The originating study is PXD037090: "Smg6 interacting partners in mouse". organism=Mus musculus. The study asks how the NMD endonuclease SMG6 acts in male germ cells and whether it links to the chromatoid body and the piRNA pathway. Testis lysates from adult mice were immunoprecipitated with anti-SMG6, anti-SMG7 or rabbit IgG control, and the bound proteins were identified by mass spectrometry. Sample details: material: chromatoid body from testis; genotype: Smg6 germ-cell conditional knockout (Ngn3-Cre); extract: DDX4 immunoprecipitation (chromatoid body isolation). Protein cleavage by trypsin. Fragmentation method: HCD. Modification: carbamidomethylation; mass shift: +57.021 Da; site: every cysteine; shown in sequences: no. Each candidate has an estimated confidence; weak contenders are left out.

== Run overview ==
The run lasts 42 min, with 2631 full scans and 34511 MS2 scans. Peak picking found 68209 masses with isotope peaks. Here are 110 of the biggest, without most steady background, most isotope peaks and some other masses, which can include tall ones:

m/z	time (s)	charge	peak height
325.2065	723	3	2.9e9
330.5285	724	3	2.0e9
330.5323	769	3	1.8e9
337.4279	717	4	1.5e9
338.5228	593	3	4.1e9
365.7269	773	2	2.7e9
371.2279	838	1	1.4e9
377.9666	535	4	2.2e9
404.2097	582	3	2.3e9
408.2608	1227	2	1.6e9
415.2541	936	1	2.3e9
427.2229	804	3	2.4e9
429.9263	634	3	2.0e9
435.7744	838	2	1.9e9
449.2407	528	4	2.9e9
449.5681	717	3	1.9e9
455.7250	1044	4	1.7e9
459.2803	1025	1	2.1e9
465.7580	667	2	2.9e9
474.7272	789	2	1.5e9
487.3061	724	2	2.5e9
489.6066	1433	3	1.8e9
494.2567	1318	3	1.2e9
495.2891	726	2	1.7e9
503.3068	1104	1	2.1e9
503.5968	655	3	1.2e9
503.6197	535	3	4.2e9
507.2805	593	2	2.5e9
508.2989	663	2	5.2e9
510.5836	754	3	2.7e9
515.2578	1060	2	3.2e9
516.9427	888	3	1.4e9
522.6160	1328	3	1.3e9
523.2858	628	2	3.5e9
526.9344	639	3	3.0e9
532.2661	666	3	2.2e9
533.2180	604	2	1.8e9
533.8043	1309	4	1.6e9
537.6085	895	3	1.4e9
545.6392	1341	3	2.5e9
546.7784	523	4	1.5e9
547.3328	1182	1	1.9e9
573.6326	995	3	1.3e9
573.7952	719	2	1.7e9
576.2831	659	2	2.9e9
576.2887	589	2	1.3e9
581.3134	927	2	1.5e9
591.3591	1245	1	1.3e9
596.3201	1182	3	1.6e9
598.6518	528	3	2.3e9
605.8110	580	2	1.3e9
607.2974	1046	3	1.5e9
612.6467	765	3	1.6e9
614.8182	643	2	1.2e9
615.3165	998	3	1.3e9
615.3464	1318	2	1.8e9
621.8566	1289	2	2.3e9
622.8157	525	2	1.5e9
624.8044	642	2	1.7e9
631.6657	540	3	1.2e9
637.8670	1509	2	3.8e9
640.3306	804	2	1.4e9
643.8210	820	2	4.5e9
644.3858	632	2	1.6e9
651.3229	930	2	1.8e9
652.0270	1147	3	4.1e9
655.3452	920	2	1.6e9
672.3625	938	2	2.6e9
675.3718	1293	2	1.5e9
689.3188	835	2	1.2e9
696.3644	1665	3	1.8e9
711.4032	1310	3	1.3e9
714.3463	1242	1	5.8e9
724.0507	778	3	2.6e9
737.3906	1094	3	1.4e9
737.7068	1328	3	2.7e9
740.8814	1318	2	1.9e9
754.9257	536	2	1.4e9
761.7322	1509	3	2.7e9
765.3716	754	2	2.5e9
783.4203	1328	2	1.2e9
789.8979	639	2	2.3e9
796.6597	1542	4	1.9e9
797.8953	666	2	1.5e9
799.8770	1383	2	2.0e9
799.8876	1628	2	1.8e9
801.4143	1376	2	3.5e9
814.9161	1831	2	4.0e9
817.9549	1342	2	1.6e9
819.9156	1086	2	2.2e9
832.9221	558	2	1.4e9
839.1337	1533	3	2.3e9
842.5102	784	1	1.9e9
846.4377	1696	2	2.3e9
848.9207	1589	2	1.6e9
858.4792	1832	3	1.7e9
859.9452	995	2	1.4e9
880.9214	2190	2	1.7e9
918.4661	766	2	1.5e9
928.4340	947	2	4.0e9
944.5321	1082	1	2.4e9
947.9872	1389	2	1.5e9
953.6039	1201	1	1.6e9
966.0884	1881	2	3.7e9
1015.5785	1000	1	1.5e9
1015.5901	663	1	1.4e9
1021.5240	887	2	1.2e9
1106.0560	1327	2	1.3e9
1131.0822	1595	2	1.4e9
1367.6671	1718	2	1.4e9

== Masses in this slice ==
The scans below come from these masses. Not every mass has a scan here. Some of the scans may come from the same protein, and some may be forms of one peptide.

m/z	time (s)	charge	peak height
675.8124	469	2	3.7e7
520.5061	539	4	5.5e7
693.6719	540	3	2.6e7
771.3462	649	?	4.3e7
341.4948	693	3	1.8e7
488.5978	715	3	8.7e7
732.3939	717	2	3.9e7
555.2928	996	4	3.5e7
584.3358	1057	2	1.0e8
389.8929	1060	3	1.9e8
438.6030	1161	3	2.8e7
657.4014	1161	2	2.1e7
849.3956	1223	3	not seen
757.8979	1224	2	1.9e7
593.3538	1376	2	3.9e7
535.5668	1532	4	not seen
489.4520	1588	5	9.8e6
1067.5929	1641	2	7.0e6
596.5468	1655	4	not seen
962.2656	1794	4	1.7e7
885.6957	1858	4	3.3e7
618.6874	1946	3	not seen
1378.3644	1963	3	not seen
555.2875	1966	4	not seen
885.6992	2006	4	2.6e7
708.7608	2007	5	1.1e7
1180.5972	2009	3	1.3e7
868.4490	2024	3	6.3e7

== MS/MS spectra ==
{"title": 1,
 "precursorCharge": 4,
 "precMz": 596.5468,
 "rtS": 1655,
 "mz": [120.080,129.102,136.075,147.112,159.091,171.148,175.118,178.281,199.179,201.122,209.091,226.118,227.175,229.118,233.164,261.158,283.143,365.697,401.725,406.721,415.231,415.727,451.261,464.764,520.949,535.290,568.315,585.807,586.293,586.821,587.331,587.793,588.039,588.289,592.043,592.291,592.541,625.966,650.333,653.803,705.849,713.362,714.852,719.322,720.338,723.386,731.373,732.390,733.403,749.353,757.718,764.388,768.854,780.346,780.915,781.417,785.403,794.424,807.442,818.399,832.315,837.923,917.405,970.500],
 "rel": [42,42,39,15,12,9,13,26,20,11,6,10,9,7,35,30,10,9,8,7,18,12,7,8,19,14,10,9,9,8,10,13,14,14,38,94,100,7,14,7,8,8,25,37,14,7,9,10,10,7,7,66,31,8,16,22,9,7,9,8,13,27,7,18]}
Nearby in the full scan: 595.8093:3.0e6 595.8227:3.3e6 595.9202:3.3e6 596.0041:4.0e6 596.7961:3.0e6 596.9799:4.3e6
Peak annotations: 147.11 y1 | 261.16 y2 | 780.35 y6 | 917.41 y7 | 653.80 y10(2+) | 719.32 y11(2+) | 768.85 y12(2+) | 818.40 y13(2+) | 535.29 b13(3+) | 731.37 b6-17 | 365.70 b6-18(2+) | 415.23 b7-18(2+) | 415.73 b7-17(2+) | 464.76 b8-18(2+) | 592.04 p-18(4+) | 592.29 p-17(4+) | 120.08 imm(F) | 592.54 p-17(4+) isotope
Proposed peptides:
#1 QTKFDKVVMEFLHECMVNK	0.90
From: DBIRD complex subunit ZNF326 (Znf326, O88291)

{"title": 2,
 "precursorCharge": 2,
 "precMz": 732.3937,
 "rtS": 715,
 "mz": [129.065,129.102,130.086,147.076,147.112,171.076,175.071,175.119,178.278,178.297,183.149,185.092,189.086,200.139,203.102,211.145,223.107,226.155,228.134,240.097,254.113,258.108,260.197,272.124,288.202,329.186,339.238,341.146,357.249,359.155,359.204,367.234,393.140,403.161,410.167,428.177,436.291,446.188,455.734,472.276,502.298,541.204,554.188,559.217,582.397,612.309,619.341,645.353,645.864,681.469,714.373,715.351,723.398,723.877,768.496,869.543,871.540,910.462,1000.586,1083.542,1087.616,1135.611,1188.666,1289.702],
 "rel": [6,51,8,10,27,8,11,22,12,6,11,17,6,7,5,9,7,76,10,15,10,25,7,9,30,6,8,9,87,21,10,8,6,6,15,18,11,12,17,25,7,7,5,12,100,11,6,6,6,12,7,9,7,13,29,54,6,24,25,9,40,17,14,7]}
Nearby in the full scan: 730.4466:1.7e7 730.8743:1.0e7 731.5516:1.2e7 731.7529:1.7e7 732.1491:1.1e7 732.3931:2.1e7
Peak annotations: 147.11 y1 | 260.20 y2 | 357.25 y3 | 582.40 y5 | 681.47 y6 | 768.50 y7 | 869.54 y8 | 1000.59 y9 | 1087.62 y10 | 1188.67 y11 | 1289.70 y12 | 645.35 y12(2+) | 175.07 b2 | 129.10 y1-18 | 130.09 y1-17 | 339.24 y3-18 | 258.11 b3-18 | 359.16 b4-18 | 446.19 b5-18 | 147.08 a2 | 723.88 p-17(2+) | 171.08 int(ST-18) | 183.15 int(PL-28) | 185.09 int(TT-18) | 189.09 int(ST) | 203.10 int(TT) | 211.15 int(PL) | 226.16 int(PK) | 436.29 int(PKPL)
Proposed peptides:
#1 SSTTSMTSVPKPLK	0.99
From: 26S proteasome non-ATPase regulatory subunit 2 (Psmd2, Q8VDM4)

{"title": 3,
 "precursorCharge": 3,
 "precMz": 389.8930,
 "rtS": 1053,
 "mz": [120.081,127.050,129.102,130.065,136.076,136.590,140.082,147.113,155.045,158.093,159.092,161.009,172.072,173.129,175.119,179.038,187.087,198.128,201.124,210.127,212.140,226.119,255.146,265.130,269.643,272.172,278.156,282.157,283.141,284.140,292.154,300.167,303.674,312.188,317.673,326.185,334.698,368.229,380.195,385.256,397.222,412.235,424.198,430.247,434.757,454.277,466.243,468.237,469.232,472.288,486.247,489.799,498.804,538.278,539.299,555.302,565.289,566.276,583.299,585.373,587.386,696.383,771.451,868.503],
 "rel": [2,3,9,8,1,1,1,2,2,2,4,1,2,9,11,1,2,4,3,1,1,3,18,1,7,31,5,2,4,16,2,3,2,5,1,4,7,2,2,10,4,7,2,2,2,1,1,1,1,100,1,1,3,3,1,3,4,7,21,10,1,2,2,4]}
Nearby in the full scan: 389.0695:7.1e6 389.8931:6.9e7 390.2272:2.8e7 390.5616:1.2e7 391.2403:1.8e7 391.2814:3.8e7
Peak annotations: 175.12 y1 | 272.17 y2 | 136.59 y2(2+) | 385.26 y3 | 472.29 y4 | 585.37 y5 | 771.45 y6 | 868.50 y7 | 434.76 y7(2+) | 498.80 y8(2+) | 172.07 b2 | 300.17 b3 | 397.22 b4 | 583.30 b5 | 292.15 b5(2+) | 696.38 b6 | 158.09 y1-17 | 255.15 y2-17 | 368.23 y3-17 | 454.28 y4-18 | 489.80 y8-18(2+) | 155.05 b2-17 | 282.16 b3-18 | 283.14 b3-17 | 380.20 b4-17 | 565.29 b5-18 | 566.28 b5-17 | 555.30 a5 | 173.13 int(IS-28) | 201.12 int(IS) | 284.14 int(PW) | 412.24 int(KPW) | 159.09 imm(W)
Proposed peptides:
#1 GNKPWISLPR	0.99
From: 40S ribosomal protein S4 (Rps4l, Q3V1Z5)

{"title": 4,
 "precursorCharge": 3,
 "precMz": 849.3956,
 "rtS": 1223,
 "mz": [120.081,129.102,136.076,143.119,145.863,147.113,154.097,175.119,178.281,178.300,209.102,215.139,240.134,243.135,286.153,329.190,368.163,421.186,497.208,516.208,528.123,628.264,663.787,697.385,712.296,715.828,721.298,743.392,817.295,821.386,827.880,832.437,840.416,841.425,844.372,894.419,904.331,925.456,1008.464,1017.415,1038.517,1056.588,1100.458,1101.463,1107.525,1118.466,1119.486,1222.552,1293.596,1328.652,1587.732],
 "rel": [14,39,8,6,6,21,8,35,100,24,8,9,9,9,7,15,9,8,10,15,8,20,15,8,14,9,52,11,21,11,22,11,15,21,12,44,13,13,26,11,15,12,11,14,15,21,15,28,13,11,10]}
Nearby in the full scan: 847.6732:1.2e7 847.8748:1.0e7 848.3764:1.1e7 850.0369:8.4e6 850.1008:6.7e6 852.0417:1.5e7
Peak annotations: none made
Proposed peptides: not identified

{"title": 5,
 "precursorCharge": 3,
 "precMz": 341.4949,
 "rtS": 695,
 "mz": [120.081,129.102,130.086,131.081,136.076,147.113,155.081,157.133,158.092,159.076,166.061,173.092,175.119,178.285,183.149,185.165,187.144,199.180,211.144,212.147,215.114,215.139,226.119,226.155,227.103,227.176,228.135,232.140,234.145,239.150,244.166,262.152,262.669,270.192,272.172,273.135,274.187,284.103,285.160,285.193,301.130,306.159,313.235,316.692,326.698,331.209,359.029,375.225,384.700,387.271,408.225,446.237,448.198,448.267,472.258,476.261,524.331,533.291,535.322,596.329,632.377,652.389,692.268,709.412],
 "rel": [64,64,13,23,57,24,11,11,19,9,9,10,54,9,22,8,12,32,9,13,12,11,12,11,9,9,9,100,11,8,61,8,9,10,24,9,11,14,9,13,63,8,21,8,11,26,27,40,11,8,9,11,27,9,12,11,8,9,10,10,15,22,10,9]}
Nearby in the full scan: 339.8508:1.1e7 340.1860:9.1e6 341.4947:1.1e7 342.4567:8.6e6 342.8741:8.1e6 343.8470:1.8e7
Peak annotations: 175.12 y1 | 232.14 y2 | 331.21 y3 | 446.24 y4 | 301.13 b2 | 448.20 b3 | 692.27 b5 | 158.09 y1-17 | 215.11 y2-17 | 273.14 a2 | 120.08 imm(F) | 136.08 imm(Y)
Proposed peptides:
#1 YHFEDVGR	0.99
From: Ran guanine nucleotide release factor (Rangrf, Q9JIB0)

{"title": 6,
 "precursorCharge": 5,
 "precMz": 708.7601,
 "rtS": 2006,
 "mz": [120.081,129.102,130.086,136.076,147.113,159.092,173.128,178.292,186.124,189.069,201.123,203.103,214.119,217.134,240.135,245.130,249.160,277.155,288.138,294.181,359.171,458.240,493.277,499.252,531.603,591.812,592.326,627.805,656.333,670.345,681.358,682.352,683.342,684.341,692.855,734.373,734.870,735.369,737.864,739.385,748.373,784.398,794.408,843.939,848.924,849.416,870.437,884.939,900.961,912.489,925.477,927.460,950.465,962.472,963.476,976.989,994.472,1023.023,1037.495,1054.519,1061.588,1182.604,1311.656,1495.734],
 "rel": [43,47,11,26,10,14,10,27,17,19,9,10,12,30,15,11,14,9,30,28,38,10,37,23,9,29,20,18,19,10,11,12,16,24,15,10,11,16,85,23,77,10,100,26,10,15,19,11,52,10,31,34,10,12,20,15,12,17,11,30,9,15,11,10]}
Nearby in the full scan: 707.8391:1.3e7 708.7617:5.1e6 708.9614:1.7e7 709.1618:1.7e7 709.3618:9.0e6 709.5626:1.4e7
Peak annotations: 147.11 y1 | 294.18 y2 | 493.28 y4 | 925.48 y8 | 1054.52 y9 | 1182.60 y10 | 591.81 y10(2+) | 1311.66 y11 | 656.33 y11(2+) | 737.86 y12(2+) | 794.41 y13(2+) | 843.94 y14(2+) | 900.96 y15(2+) | 1023.02 y17(2+) | 682.35 y17(3+) | 189.07 b2 | 288.14 b3 | 627.81 b11(2+) | 684.34 b12(2+) | 1495.73 b13 | 748.37 b13(2+) | 499.25 b13(3+) | 531.60 b14(3+) | 870.44 b15(2+) | 927.46 b16(2+) | 976.99 b17(2+) | 129.10 y1-18 | 130.09 y1-17 | 277.16 y2-17 | 1037.50 y9-17 | 186.12 int(NV-28) | 214.12 int(NV) | 217.13 int(PF-28) | 245.13 int(PF) | 359.17 int(PFN) | 458.24 int(PFNV) | 120.08 imm(F) | 136.08 imm(Y)
Proposed peptides:
#1 MGVVECAKHELLQPFNVLYEKEGEFVAQFK	0.99
From: Proliferation-associated protein 2G4 (Pa2g4, P50580)

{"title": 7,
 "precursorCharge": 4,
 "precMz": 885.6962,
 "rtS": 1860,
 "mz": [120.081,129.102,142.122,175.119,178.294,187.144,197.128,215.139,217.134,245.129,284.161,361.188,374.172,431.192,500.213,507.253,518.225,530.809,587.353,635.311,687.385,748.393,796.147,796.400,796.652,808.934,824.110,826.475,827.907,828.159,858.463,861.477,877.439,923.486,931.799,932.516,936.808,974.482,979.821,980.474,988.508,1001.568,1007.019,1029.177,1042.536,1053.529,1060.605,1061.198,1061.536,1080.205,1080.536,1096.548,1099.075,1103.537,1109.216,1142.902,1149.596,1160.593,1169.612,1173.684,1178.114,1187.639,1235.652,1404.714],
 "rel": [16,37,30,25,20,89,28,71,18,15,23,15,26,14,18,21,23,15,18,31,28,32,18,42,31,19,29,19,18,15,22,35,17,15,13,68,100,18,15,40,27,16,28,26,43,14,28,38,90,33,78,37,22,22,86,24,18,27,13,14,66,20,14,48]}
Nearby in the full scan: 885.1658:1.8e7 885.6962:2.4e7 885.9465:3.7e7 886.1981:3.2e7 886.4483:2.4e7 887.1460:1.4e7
Peak annotations: 175.12 y1 | 507.25 y5 | 635.31 y6 | 748.39 y7 | 861.48 y8 | 932.52 y9 | 1060.61 y10 | 530.81 y10(2+) | 1173.68 y11 | 587.35 y11(2+) | 687.39 y13(2+) | 808.93 y15(2+) | 858.46 y16(2+) | 988.51 y18(2+) | 1096.55 y20(2+) | 1160.59 y21(2+) | 1404.71 y25(2+) | 936.81 y25(3+) | 979.82 y26(3+) | 1061.20 y28(3+) | 1080.21 y29(3+) | 1109.22 y30(3+) | 1142.90 y31(3+) | 215.14 b2 | 245.13 y2-17 | 197.13 b2-18 | 284.16 b3-18 | 187.14 a2 | 374.17 int(PFE) | 431.19 int(GPFE) | 120.08 imm(F) | 1061.54 y28(3+) isotope | 1080.54 y29(3+) isotope
Proposed peptides:
#1 ITSGPFEPDLYKSEMEVQDAELKALLQSSASR	0.99
From: Proliferation-associated protein 2G4 (Pa2g4, P50580)

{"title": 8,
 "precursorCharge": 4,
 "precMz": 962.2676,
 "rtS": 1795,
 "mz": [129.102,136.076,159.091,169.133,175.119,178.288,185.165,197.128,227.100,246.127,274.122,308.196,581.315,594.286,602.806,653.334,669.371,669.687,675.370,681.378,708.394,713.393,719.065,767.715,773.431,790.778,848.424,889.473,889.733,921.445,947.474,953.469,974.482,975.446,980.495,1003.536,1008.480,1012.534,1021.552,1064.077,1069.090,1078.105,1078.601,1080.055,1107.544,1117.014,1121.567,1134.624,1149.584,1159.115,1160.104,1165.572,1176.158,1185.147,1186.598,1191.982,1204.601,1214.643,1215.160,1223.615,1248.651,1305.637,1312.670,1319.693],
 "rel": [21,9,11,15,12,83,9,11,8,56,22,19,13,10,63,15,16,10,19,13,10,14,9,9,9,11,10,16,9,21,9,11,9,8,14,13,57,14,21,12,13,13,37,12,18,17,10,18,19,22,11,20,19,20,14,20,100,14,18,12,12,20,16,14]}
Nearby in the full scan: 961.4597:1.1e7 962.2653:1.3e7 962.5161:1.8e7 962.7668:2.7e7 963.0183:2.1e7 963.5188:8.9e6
Peak annotations: 175.12 y1 | 921.45 y8 | 1008.48 y9 | 1107.54 y10 | 1204.60 y11 | 602.81 y11(2+) | 1305.64 y12 | 653.33 y12(2+) | 274.12 b2 | 581.32 b5 | 708.39 b13(2+) | 1064.08 b19(2+) | 1214.64 b22(2+) | 675.37 y6-18 | 1186.60 y11-18 | 594.29 y11-17(2+) | 1149.58 b21-17(2+) | 246.13 a2 | 169.13 int(PV-28) | 197.13 int(PV) | 308.20 int(LPP)
Proposed peptides:
#1 CLPPLPPLNKPSTVLHTFNSTILTPVSNNNSGFLR	0.90
From: Lysine-specific demethylase 3A (Kdm3a, Q6PCM1)

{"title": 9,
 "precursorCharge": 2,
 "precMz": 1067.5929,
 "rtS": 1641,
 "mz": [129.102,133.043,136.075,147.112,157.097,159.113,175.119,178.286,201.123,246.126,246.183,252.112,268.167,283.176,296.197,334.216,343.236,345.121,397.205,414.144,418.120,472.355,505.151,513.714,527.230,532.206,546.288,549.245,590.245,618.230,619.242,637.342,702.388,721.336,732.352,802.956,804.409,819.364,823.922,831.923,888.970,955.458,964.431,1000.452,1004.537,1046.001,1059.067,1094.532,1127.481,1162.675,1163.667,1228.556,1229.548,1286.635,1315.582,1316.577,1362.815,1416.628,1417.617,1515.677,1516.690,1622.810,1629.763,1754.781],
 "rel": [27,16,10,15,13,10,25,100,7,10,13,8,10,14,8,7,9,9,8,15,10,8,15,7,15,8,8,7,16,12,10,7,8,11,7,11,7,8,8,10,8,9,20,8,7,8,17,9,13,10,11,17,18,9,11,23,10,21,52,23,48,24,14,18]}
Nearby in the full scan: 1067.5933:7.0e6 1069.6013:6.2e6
Peak annotations: 147.11 y1 | 246.18 y2 | 472.36 y4 | 1162.68 y10 | 1362.82 y12 | 802.96 y14(2+) | 201.12 b2 | 831.92 b15(2+) | 129.10 y1-18 | 296.20 b3-18 | 955.46 b9-17 | 1059.07 p-17(2+)
Proposed peptides:
#1 LSLTDNQTVSKEFQALIVK	0.90
From: Lysine-specific demethylase 3A (Kdm3a, Q6PCM1)

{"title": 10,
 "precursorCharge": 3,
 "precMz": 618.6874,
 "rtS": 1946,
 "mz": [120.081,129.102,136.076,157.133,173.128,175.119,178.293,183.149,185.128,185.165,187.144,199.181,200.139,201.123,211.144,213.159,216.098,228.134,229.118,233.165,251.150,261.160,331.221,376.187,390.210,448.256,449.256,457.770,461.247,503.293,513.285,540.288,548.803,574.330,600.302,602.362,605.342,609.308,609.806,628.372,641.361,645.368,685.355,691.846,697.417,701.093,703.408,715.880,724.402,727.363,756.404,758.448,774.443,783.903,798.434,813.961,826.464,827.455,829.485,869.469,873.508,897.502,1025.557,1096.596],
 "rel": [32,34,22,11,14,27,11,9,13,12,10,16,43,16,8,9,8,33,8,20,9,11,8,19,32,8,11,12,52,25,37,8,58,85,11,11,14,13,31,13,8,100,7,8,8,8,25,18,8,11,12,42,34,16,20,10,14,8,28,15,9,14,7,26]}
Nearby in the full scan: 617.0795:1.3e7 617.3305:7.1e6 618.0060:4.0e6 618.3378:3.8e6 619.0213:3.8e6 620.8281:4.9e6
Peak annotations: 175.12 y1 | 390.21 y3 | 461.25 y4 | 574.33 y5 | 645.37 y6 | 758.45 y7 | 829.49 y8 | 813.96 y15(2+) | 228.13 b2 | 697.42 b6 | 826.46 b7 | 897.50 b8 | 449.26 b8(2+) | 1025.56 b9 | 513.29 b9(2+) | 1096.60 b10 | 548.80 b10(2+) | 605.34 b11(2+) | 540.29 b10-17(2+) | 724.40 b14-17(2+) | 774.44 b15-18(2+) | 200.14 a2 | 157.13 int(AL-28) | 185.13 int(AL) | 201.12 int(EV-28) | 216.10 int(TN) | 229.12 int(EV)
Proposed peptides:
#1 NILKEVEAQALALATNR	0.99
From: Nucleolar protein 9 (Nop9, Q8BMC4)

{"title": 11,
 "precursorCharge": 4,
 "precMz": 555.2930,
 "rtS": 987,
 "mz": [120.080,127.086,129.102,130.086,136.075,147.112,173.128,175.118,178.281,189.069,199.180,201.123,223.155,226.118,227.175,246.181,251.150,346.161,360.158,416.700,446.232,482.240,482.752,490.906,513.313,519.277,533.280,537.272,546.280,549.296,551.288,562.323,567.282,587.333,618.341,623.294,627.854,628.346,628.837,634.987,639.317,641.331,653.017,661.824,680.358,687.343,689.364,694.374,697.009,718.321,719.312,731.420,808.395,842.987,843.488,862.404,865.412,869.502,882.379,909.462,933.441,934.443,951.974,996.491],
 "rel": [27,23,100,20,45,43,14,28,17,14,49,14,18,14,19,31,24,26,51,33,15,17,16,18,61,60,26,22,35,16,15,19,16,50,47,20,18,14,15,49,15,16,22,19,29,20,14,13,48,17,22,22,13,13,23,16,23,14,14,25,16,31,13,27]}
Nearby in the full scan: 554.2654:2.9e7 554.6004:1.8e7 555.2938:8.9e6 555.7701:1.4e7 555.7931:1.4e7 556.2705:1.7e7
Peak annotations: 147.11 y1 | 246.18 y2 | 519.28 y5 | 618.34 y6 | 731.42 y7 | 694.37 y19(3+) | 251.15 b2 | 719.31 b6 | 360.16 b6(2+) | 416.70 b7(2+) | 537.27 b9(2+) | 623.29 b11(2+) | 687.34 b12(2+) | 129.10 y1-18 | 130.09 y1-17 | 223.16 a2
Proposed peptides:
#1 HLDESHLLQGDKNLVGSEVK	0.99
From: Lysine-specific demethylase 3A (Kdm3a, Q6PCM1)

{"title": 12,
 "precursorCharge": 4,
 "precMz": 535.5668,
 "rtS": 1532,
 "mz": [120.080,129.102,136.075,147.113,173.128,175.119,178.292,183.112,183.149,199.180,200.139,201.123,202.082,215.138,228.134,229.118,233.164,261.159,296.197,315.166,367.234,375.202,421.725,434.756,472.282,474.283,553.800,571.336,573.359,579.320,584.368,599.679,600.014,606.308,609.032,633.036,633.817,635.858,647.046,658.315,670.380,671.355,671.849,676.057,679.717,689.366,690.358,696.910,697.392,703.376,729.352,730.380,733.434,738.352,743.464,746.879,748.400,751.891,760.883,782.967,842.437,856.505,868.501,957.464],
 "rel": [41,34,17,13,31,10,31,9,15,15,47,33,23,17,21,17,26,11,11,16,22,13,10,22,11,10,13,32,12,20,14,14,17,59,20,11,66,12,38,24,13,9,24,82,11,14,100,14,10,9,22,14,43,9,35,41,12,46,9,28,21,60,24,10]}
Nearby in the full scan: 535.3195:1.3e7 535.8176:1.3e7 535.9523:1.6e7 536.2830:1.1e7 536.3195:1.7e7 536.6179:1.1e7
Relative to scan 3, this peptide measures about 971.58 Da heavier. The peaks in common include scan 3's y1, y4, y7 and y7(2+).
Peak annotations: 175.12 y1 | 472.28 y4 | 868.50 y7 | 434.76 y7(2+) | 733.43 y13(2+) | 782.97 y14(2+) | 856.51 y15(2+) | 571.34 y15(3+) | 609.03 y16(3+) | 647.05 y17(3+) | 676.06 y18(3+) | 201.12 b2 | 315.17 b3 | 228.13 y4-17(2+) | 183.11 b2-18 | 173.13 a2 | 375.20 int(NIF) | 120.08 imm(F)
Proposed peptides:
#1 LSNIFVIGKGNKPWISLPR	0.99
From: 40S ribosomal protein S4 (Rps4l, Q3V1Z5)

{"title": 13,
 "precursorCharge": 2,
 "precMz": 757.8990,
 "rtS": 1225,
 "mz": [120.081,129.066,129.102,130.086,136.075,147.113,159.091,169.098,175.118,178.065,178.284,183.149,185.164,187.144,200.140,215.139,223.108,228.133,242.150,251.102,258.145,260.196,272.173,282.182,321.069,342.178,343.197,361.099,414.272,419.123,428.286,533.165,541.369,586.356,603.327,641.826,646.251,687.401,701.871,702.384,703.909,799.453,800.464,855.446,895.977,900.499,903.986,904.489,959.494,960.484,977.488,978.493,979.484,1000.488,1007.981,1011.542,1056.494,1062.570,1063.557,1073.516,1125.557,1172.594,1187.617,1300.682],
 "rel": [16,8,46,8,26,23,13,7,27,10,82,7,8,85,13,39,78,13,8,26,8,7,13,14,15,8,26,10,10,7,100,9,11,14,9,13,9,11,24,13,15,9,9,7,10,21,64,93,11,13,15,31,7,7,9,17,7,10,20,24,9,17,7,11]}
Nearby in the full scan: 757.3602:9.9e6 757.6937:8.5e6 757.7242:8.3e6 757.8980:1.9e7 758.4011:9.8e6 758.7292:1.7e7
Peak annotations: 147.11 y1 | 260.20 y2 | 428.29 y4 | 541.37 y5 | 799.45 y7 | 959.49 y8 | 1073.52 y9 | 1172.59 y10 | 215.14 b2 | 343.20 b3 | 129.10 y1-18 | 130.09 y1-17 | 1056.49 y9-17 | 641.83 y11-18(2+) | 187.14 a2 | 282.18 int(IPA) | 342.18 int(QVN) | 419.12 int(CEE) | 533.17 int(NCEE)
Proposed peptides:
#1 TLQVNCEEIPALK	0.99
From: Lysine-specific demethylase 3A (Kdm3a, Q6PCM1)

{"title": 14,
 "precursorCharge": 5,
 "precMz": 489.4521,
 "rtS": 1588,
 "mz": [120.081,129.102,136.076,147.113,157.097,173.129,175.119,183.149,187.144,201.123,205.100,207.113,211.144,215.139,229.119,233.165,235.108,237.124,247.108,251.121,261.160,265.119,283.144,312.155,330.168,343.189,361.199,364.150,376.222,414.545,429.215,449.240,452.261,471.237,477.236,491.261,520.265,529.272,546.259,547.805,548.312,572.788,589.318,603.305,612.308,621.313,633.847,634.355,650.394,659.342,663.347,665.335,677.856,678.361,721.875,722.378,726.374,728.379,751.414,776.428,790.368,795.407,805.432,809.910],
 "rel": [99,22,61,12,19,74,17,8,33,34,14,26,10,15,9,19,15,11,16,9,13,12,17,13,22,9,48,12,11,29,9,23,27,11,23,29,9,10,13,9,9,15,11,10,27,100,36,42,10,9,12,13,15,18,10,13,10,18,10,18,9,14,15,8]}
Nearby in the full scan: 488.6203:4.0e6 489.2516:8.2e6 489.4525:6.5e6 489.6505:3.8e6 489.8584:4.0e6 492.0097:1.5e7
Peak annotations: none made
Proposed peptides: no peptide assigned

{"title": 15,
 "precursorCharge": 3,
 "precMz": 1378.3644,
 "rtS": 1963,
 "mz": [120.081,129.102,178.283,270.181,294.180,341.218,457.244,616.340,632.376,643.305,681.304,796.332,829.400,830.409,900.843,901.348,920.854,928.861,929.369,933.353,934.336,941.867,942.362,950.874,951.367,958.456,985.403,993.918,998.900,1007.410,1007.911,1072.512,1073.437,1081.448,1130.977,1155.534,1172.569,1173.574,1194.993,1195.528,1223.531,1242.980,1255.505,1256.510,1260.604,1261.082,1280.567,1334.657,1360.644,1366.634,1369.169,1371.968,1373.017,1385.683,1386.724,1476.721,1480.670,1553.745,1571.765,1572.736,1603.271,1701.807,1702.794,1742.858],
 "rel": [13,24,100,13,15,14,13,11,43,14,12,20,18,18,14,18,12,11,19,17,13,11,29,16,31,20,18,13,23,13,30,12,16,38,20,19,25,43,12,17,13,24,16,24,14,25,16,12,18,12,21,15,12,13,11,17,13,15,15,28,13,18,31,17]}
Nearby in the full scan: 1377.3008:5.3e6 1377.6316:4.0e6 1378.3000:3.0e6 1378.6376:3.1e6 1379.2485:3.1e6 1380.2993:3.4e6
Peak annotations: none made
Proposed peptides: not identified

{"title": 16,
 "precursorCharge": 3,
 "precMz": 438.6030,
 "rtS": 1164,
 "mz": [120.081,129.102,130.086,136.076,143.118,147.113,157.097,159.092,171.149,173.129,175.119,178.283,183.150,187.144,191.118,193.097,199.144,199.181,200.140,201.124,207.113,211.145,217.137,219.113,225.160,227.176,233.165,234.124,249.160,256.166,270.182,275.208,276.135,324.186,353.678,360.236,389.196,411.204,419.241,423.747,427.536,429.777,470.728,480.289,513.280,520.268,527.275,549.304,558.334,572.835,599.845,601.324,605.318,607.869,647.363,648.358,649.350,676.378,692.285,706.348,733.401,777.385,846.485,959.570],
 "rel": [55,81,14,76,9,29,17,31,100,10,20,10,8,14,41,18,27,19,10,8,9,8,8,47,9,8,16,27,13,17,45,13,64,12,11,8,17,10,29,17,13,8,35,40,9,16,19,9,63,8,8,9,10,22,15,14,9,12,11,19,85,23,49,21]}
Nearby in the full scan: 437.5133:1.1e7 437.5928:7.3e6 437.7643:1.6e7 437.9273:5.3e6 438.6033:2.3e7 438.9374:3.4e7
Peak annotations: 147.11 y1 | 275.21 y2 | 676.38 y5 | 733.40 y6 | 846.49 y7 | 423.75 y7(2+) | 959.57 y8 | 480.29 y8(2+) | 558.33 y10(2+) | 607.87 y11(2+) | 199.14 b2 | 256.17 b3 | 129.10 y1-18 | 130.09 y1-17 | 171.15 a2 | 270.18 int(GVL) | 159.09 imm(W)
Proposed peptides:
#1 VVGVLLGSWQKK	0.99
From: 26S proteasome non-ATPase regulatory subunit 7 (Psmd7, P26516)

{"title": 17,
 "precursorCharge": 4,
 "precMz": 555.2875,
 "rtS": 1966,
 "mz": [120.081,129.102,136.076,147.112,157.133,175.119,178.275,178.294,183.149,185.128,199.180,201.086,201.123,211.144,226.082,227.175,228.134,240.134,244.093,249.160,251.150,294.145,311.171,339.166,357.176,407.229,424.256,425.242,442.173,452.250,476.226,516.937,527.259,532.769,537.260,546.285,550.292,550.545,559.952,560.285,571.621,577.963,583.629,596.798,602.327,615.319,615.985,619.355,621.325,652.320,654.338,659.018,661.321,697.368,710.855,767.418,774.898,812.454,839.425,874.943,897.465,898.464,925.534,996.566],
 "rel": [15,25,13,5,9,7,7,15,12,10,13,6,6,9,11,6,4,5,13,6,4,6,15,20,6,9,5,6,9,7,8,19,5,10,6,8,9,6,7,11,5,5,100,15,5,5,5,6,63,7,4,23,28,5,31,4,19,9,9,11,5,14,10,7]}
Peak annotations: 175.12 y1 | 476.23 y7(2+) | 532.77 y8(2+) | 596.80 y9(2+) | 661.32 y10(2+) | 710.86 y11(2+) | 774.90 y12(2+) | 516.94 y12(3+) | 839.43 y13(2+) | 559.95 y13(3+) | 874.94 y14(2+) | 583.63 y14(3+) | 621.33 y15(3+) | 659.02 y16(3+) | 244.09 b2 | 357.18 b3 | 226.08 b2-18 | 339.17 b3-18 | 452.25 b4-18 | 157.13 int(LA-28) | 185.13 int(LA) | 199.18 int(LL-28) | 201.09 int(AE) | 227.18 int(LL) | 228.13 int(NL) | 560.29 y13(3+) isotope
Proposed peptides:
#1 ENLLAEKVEQLMEWSSRR	0.99
From: Dolichyl-diphosphooligosaccharide--protein glycosyltransferase subunit TUSC3 (Tusc3, Q8BTV1)

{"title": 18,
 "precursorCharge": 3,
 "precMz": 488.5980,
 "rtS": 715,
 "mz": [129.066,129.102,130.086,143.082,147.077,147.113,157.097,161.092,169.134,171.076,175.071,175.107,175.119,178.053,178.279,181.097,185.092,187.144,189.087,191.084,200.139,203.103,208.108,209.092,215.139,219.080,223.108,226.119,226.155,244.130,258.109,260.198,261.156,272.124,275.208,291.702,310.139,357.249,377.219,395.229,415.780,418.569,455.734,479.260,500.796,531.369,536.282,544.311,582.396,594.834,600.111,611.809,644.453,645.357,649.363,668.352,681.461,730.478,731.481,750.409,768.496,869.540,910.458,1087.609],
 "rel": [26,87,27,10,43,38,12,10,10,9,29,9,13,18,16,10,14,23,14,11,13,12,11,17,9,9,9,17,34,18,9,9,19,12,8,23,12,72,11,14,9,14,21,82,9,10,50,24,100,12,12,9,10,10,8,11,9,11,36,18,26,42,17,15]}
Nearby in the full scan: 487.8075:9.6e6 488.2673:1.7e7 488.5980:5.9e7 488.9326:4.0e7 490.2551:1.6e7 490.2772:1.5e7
The same neutral mass as scan 2, in a different charge state and at about the same time. Recurring here: that scan's y2, y3, y5, y6, y7, y8, y10 and y12(2+).
Peak annotations: 147.11 y1 | 260.20 y2 | 357.25 y3 | 582.40 y5 | 291.70 y5(2+) | 681.46 y6 | 768.50 y7 | 869.54 y8 | 500.80 y9(2+) | 1087.61 y10 | 544.31 y10(2+) | 594.83 y11(2+) | 645.36 y12(2+) | 175.07 b2 | 129.10 y1-18 | 130.09 y1-17 | 258.11 b3-18 | 147.08 a2
Proposed peptides:
#1 SSTTSMTSVPKPLK	0.99
From: 26S proteasome non-ATPase regulatory subunit 2 (Psmd2, Q8VDM4)

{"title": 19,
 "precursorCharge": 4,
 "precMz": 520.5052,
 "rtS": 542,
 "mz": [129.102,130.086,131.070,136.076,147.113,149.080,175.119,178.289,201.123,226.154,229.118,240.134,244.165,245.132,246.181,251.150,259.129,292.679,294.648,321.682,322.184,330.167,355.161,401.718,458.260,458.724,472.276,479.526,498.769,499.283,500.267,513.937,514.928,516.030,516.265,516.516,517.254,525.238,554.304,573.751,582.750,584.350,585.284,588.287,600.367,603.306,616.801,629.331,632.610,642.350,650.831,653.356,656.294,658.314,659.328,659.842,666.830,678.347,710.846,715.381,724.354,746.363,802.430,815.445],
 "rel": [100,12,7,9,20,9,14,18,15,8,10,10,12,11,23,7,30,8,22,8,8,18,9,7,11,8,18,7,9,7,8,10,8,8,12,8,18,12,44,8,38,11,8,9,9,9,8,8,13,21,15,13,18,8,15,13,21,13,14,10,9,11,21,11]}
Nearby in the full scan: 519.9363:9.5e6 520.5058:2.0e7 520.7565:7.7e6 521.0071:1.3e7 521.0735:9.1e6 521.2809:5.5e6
Peak annotations: 147.11 y1 | 246.18 y2 | 472.28 y4 | 600.37 y5 | 802.43 y7 | 401.72 y7(2+) | 458.26 y8(2+) | 616.80 y11(2+) | 710.85 y13(2+) | 251.15 b2 | 517.25 b4 | 259.13 b4(2+) | 588.29 b5 | 294.65 b5(2+) | 659.33 b6 | 330.17 b6(2+) | 746.36 b7 | 525.24 b10(2+) | 582.75 b11(2+) | 129.10 y1-18 | 130.09 y1-17
Proposed peptides:
#1 HLEHAASTSDDLSDKPEVK	0.99
From: Lysine-specific demethylase 3A (Kdm3a, Q6PCM1)

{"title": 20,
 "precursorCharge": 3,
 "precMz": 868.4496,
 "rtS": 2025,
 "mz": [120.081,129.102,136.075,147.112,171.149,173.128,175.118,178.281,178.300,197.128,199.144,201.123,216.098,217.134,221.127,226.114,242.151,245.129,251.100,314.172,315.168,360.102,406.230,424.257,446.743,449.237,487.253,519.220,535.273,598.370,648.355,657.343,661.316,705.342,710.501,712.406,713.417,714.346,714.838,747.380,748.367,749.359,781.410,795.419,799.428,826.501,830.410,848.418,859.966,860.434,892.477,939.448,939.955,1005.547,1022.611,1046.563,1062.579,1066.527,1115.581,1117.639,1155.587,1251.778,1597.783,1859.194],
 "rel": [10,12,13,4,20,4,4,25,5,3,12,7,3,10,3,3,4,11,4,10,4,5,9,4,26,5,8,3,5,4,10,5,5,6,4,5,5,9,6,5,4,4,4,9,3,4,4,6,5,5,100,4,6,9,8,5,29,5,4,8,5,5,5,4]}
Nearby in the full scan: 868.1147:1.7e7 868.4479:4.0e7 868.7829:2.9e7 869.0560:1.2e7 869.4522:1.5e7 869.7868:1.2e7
Peak annotations: none made
Proposed peptides: unidentified
A peptide near this m/z would explain some peaks: VVDYTTAKEFADSLGIPFLETSAK [z=3] - 147.11 y1 | 199.14 b2 | 314.17 b3 | 406.23 y4 | 535.27 y5 | 648.36 y6 | 795.42 y7 | 892.48 y8 | 1062.58 y10 | 1597.78 b15

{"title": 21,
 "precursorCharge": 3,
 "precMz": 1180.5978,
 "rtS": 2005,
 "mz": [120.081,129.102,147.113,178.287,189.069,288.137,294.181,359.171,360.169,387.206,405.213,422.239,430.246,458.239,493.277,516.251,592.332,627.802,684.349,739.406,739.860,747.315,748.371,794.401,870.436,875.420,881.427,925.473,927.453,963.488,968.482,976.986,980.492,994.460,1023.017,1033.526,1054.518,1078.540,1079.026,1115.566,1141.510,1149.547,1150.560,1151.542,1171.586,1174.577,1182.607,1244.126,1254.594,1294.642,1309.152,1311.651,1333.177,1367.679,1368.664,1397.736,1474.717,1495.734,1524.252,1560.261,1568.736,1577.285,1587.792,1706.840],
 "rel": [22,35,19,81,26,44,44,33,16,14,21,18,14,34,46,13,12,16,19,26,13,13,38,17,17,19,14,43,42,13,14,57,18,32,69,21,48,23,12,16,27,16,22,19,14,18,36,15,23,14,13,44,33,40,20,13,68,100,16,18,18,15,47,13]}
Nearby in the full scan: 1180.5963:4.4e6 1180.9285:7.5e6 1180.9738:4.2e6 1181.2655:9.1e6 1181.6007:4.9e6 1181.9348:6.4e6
The same neutral mass as scan 6, at another charge and at about the same time. Recurring here: scan 6's y2, y4, y8, y9, y10, y11, y13(2+) and y17(2+).
Peak annotations: 147.11 y1 | 294.18 y2 | 422.24 y3 | 493.28 y4 | 739.41 y6 | 925.47 y8 | 1054.52 y9 | 1182.61 y10 | 1311.65 y11 | 1474.72 y12 | 1587.79 y13 | 794.40 y13(2+) | 1023.02 y17(2+) | 1333.18 y22(2+) | 1577.29 y26(2+) | 189.07 b2 | 288.14 b3 | 387.21 b4 | 516.25 b5 | 747.32 b7 | 1141.51 b10 | 1254.59 b11 | 627.80 b11(2+) | 1367.68 b12 | 684.35 b12(2+) | 1495.73 b13 | 748.37 b13(2+) | 870.44 b15(2+) | 927.45 b16(2+) | 976.99 b17(2+) | 1033.53 b18(2+) | 1524.25 b26(2+) | 129.10 y1-18 | 405.21 y3-17 | 1294.64 y11-17 | 1078.54 y18-17(2+) | 994.46 b9-18 | 739.86 b13-17(2+) | 968.48 b17-17(2+) | 1174.58 p-18(3+) | 359.17 int(PFN) | 360.17 int(CAK) | 458.24 int(PFNV) | 120.08 imm(F)
Proposed peptides:
#1 MGVVECAKHELLQPFNVLYEKEGEFVAQFK	0.99
From: Proliferation-associated protein 2G4 (Pa2g4, P50580)

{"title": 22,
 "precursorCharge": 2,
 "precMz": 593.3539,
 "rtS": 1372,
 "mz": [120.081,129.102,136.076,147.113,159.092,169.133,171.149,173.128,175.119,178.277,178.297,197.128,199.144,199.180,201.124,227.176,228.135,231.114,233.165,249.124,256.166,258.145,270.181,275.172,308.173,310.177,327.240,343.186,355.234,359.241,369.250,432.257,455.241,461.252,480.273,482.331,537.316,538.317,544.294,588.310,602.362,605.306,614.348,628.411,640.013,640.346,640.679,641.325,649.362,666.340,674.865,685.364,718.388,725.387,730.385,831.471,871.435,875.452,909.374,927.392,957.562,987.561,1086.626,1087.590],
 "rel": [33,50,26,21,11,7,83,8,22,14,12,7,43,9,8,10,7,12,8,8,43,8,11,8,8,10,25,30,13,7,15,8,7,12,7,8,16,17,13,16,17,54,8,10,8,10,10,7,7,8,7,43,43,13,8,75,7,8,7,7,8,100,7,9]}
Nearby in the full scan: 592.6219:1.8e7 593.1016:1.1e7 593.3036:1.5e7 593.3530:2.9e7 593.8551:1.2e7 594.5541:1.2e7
Against scan 16, the neutral mass is about 128.09 Da lighter. The peaks in common include scan 16's b2, b3 and y1. Moved by the same mass: that scan's y6 to 605.31 (y5 here), y7 to 718.39 (y6 here), y8 to 831.47 (y7 here).
Peak annotations: 147.11 y1 | 275.17 y2 | 461.25 y3 | 605.31 y5 | 718.39 y6 | 831.47 y7 | 987.56 y9 | 1086.63 y10 | 199.14 b2 | 256.17 b3 | 355.23 b4 | 129.10 y1-18 | 258.15 y2-17 | 171.15 a2 | 327.24 a4 | 199.18 int(LL-28) | 227.18 int(LL) | 270.18 int(GVL) | 369.25 int(VGVL) | 159.09 imm(W)
Proposed peptides:
#1 VVGVLLGSWQK	0.99
From: 26S proteasome non-ATPase regulatory subunit 7 (Psmd7, P26516)

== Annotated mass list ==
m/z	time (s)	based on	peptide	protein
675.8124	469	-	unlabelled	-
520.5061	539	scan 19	HLEHAASTSDDLSDKPEVK	Kdm3a
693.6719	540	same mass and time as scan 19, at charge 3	HLEHAASTSDDLSDKPEVK	Kdm3a
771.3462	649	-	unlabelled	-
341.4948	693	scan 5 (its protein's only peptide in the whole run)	YHFEDVGR	Rangrf (rests on one peptide)
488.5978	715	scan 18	SSTTSMTSVPKPLK	Psmd2
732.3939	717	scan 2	SSTTSMTSVPKPLK	Psmd2
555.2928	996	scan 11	HLDESHLLQGDKNLVGSEVK	Kdm3a
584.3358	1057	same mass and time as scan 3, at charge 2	GNKPWISLPR	Rps4l
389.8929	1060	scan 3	GNKPWISLPR	Rps4l
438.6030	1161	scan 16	VVGVLLGSWQKK	Psmd7
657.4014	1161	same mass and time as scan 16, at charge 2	VVGVLLGSWQKK	Psmd7
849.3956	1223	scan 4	unlabelled	-
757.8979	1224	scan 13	TLQVNCEEIPALK	Kdm3a
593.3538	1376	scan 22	VVGVLLGSWQK	Psmd7
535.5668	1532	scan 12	LSNIFVIGKGNKPWISLPR	Rps4l
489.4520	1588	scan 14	unlabelled	-
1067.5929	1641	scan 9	LSLTDNQTVSKEFQALIVK	Kdm3a
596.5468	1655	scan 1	QTKFDKVVMEFLHECMVNK	Znf326
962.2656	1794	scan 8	CLPPLPPLNKPSTVLHTFNSTILTPVSNNNSGFLR	Kdm3a
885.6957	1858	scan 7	ITSGPFEPDLYKSEMEVQDAELKALLQSSASR	Pa2g4
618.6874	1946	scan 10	NILKEVEAQALALATNR	Nop9
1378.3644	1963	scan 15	unlabelled	-
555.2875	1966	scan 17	ENLLAEKVEQLMEWSSRR	Tusc3
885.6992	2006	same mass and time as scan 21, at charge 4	MGVVECAKHELLQPFNVLYEKEGEFVAQFK	Pa2g4
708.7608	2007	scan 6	MGVVECAKHELLQPFNVLYEKEGEFVAQFK	Pa2g4
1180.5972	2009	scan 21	MGVVECAKHELLQPFNVLYEKEGEFVAQFK	Pa2g4
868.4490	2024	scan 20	unlabelled	-

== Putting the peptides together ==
- Scans 3 and 12: 2 peptides of 40S ribosomal protein S4 (Rps4l, Q3V1Z5). These scans cover residues 222-240 of its 262 residues.
- Scans 6, 7 and 21: 2 peptides of Proliferation-associated protein 2G4 (Pa2g4, P50580). These scans cover residues 291-320 and 333-364 of its 394 residues.
- Scans 8, 9, 11, 13 and 19: 5 peptides of Lysine-specific demethylase 3A (Kdm3a, Q6PCM1). These scans cover residues 158-196, 220-232, 440-458 and 852-886 of its 1323 residues.
- Scans 16 and 22: 2 peptides of 26S proteasome non-ATPase regulatory subunit 7 (Psmd7, P26516). These scans cover residues 35-46 of its 321 residues.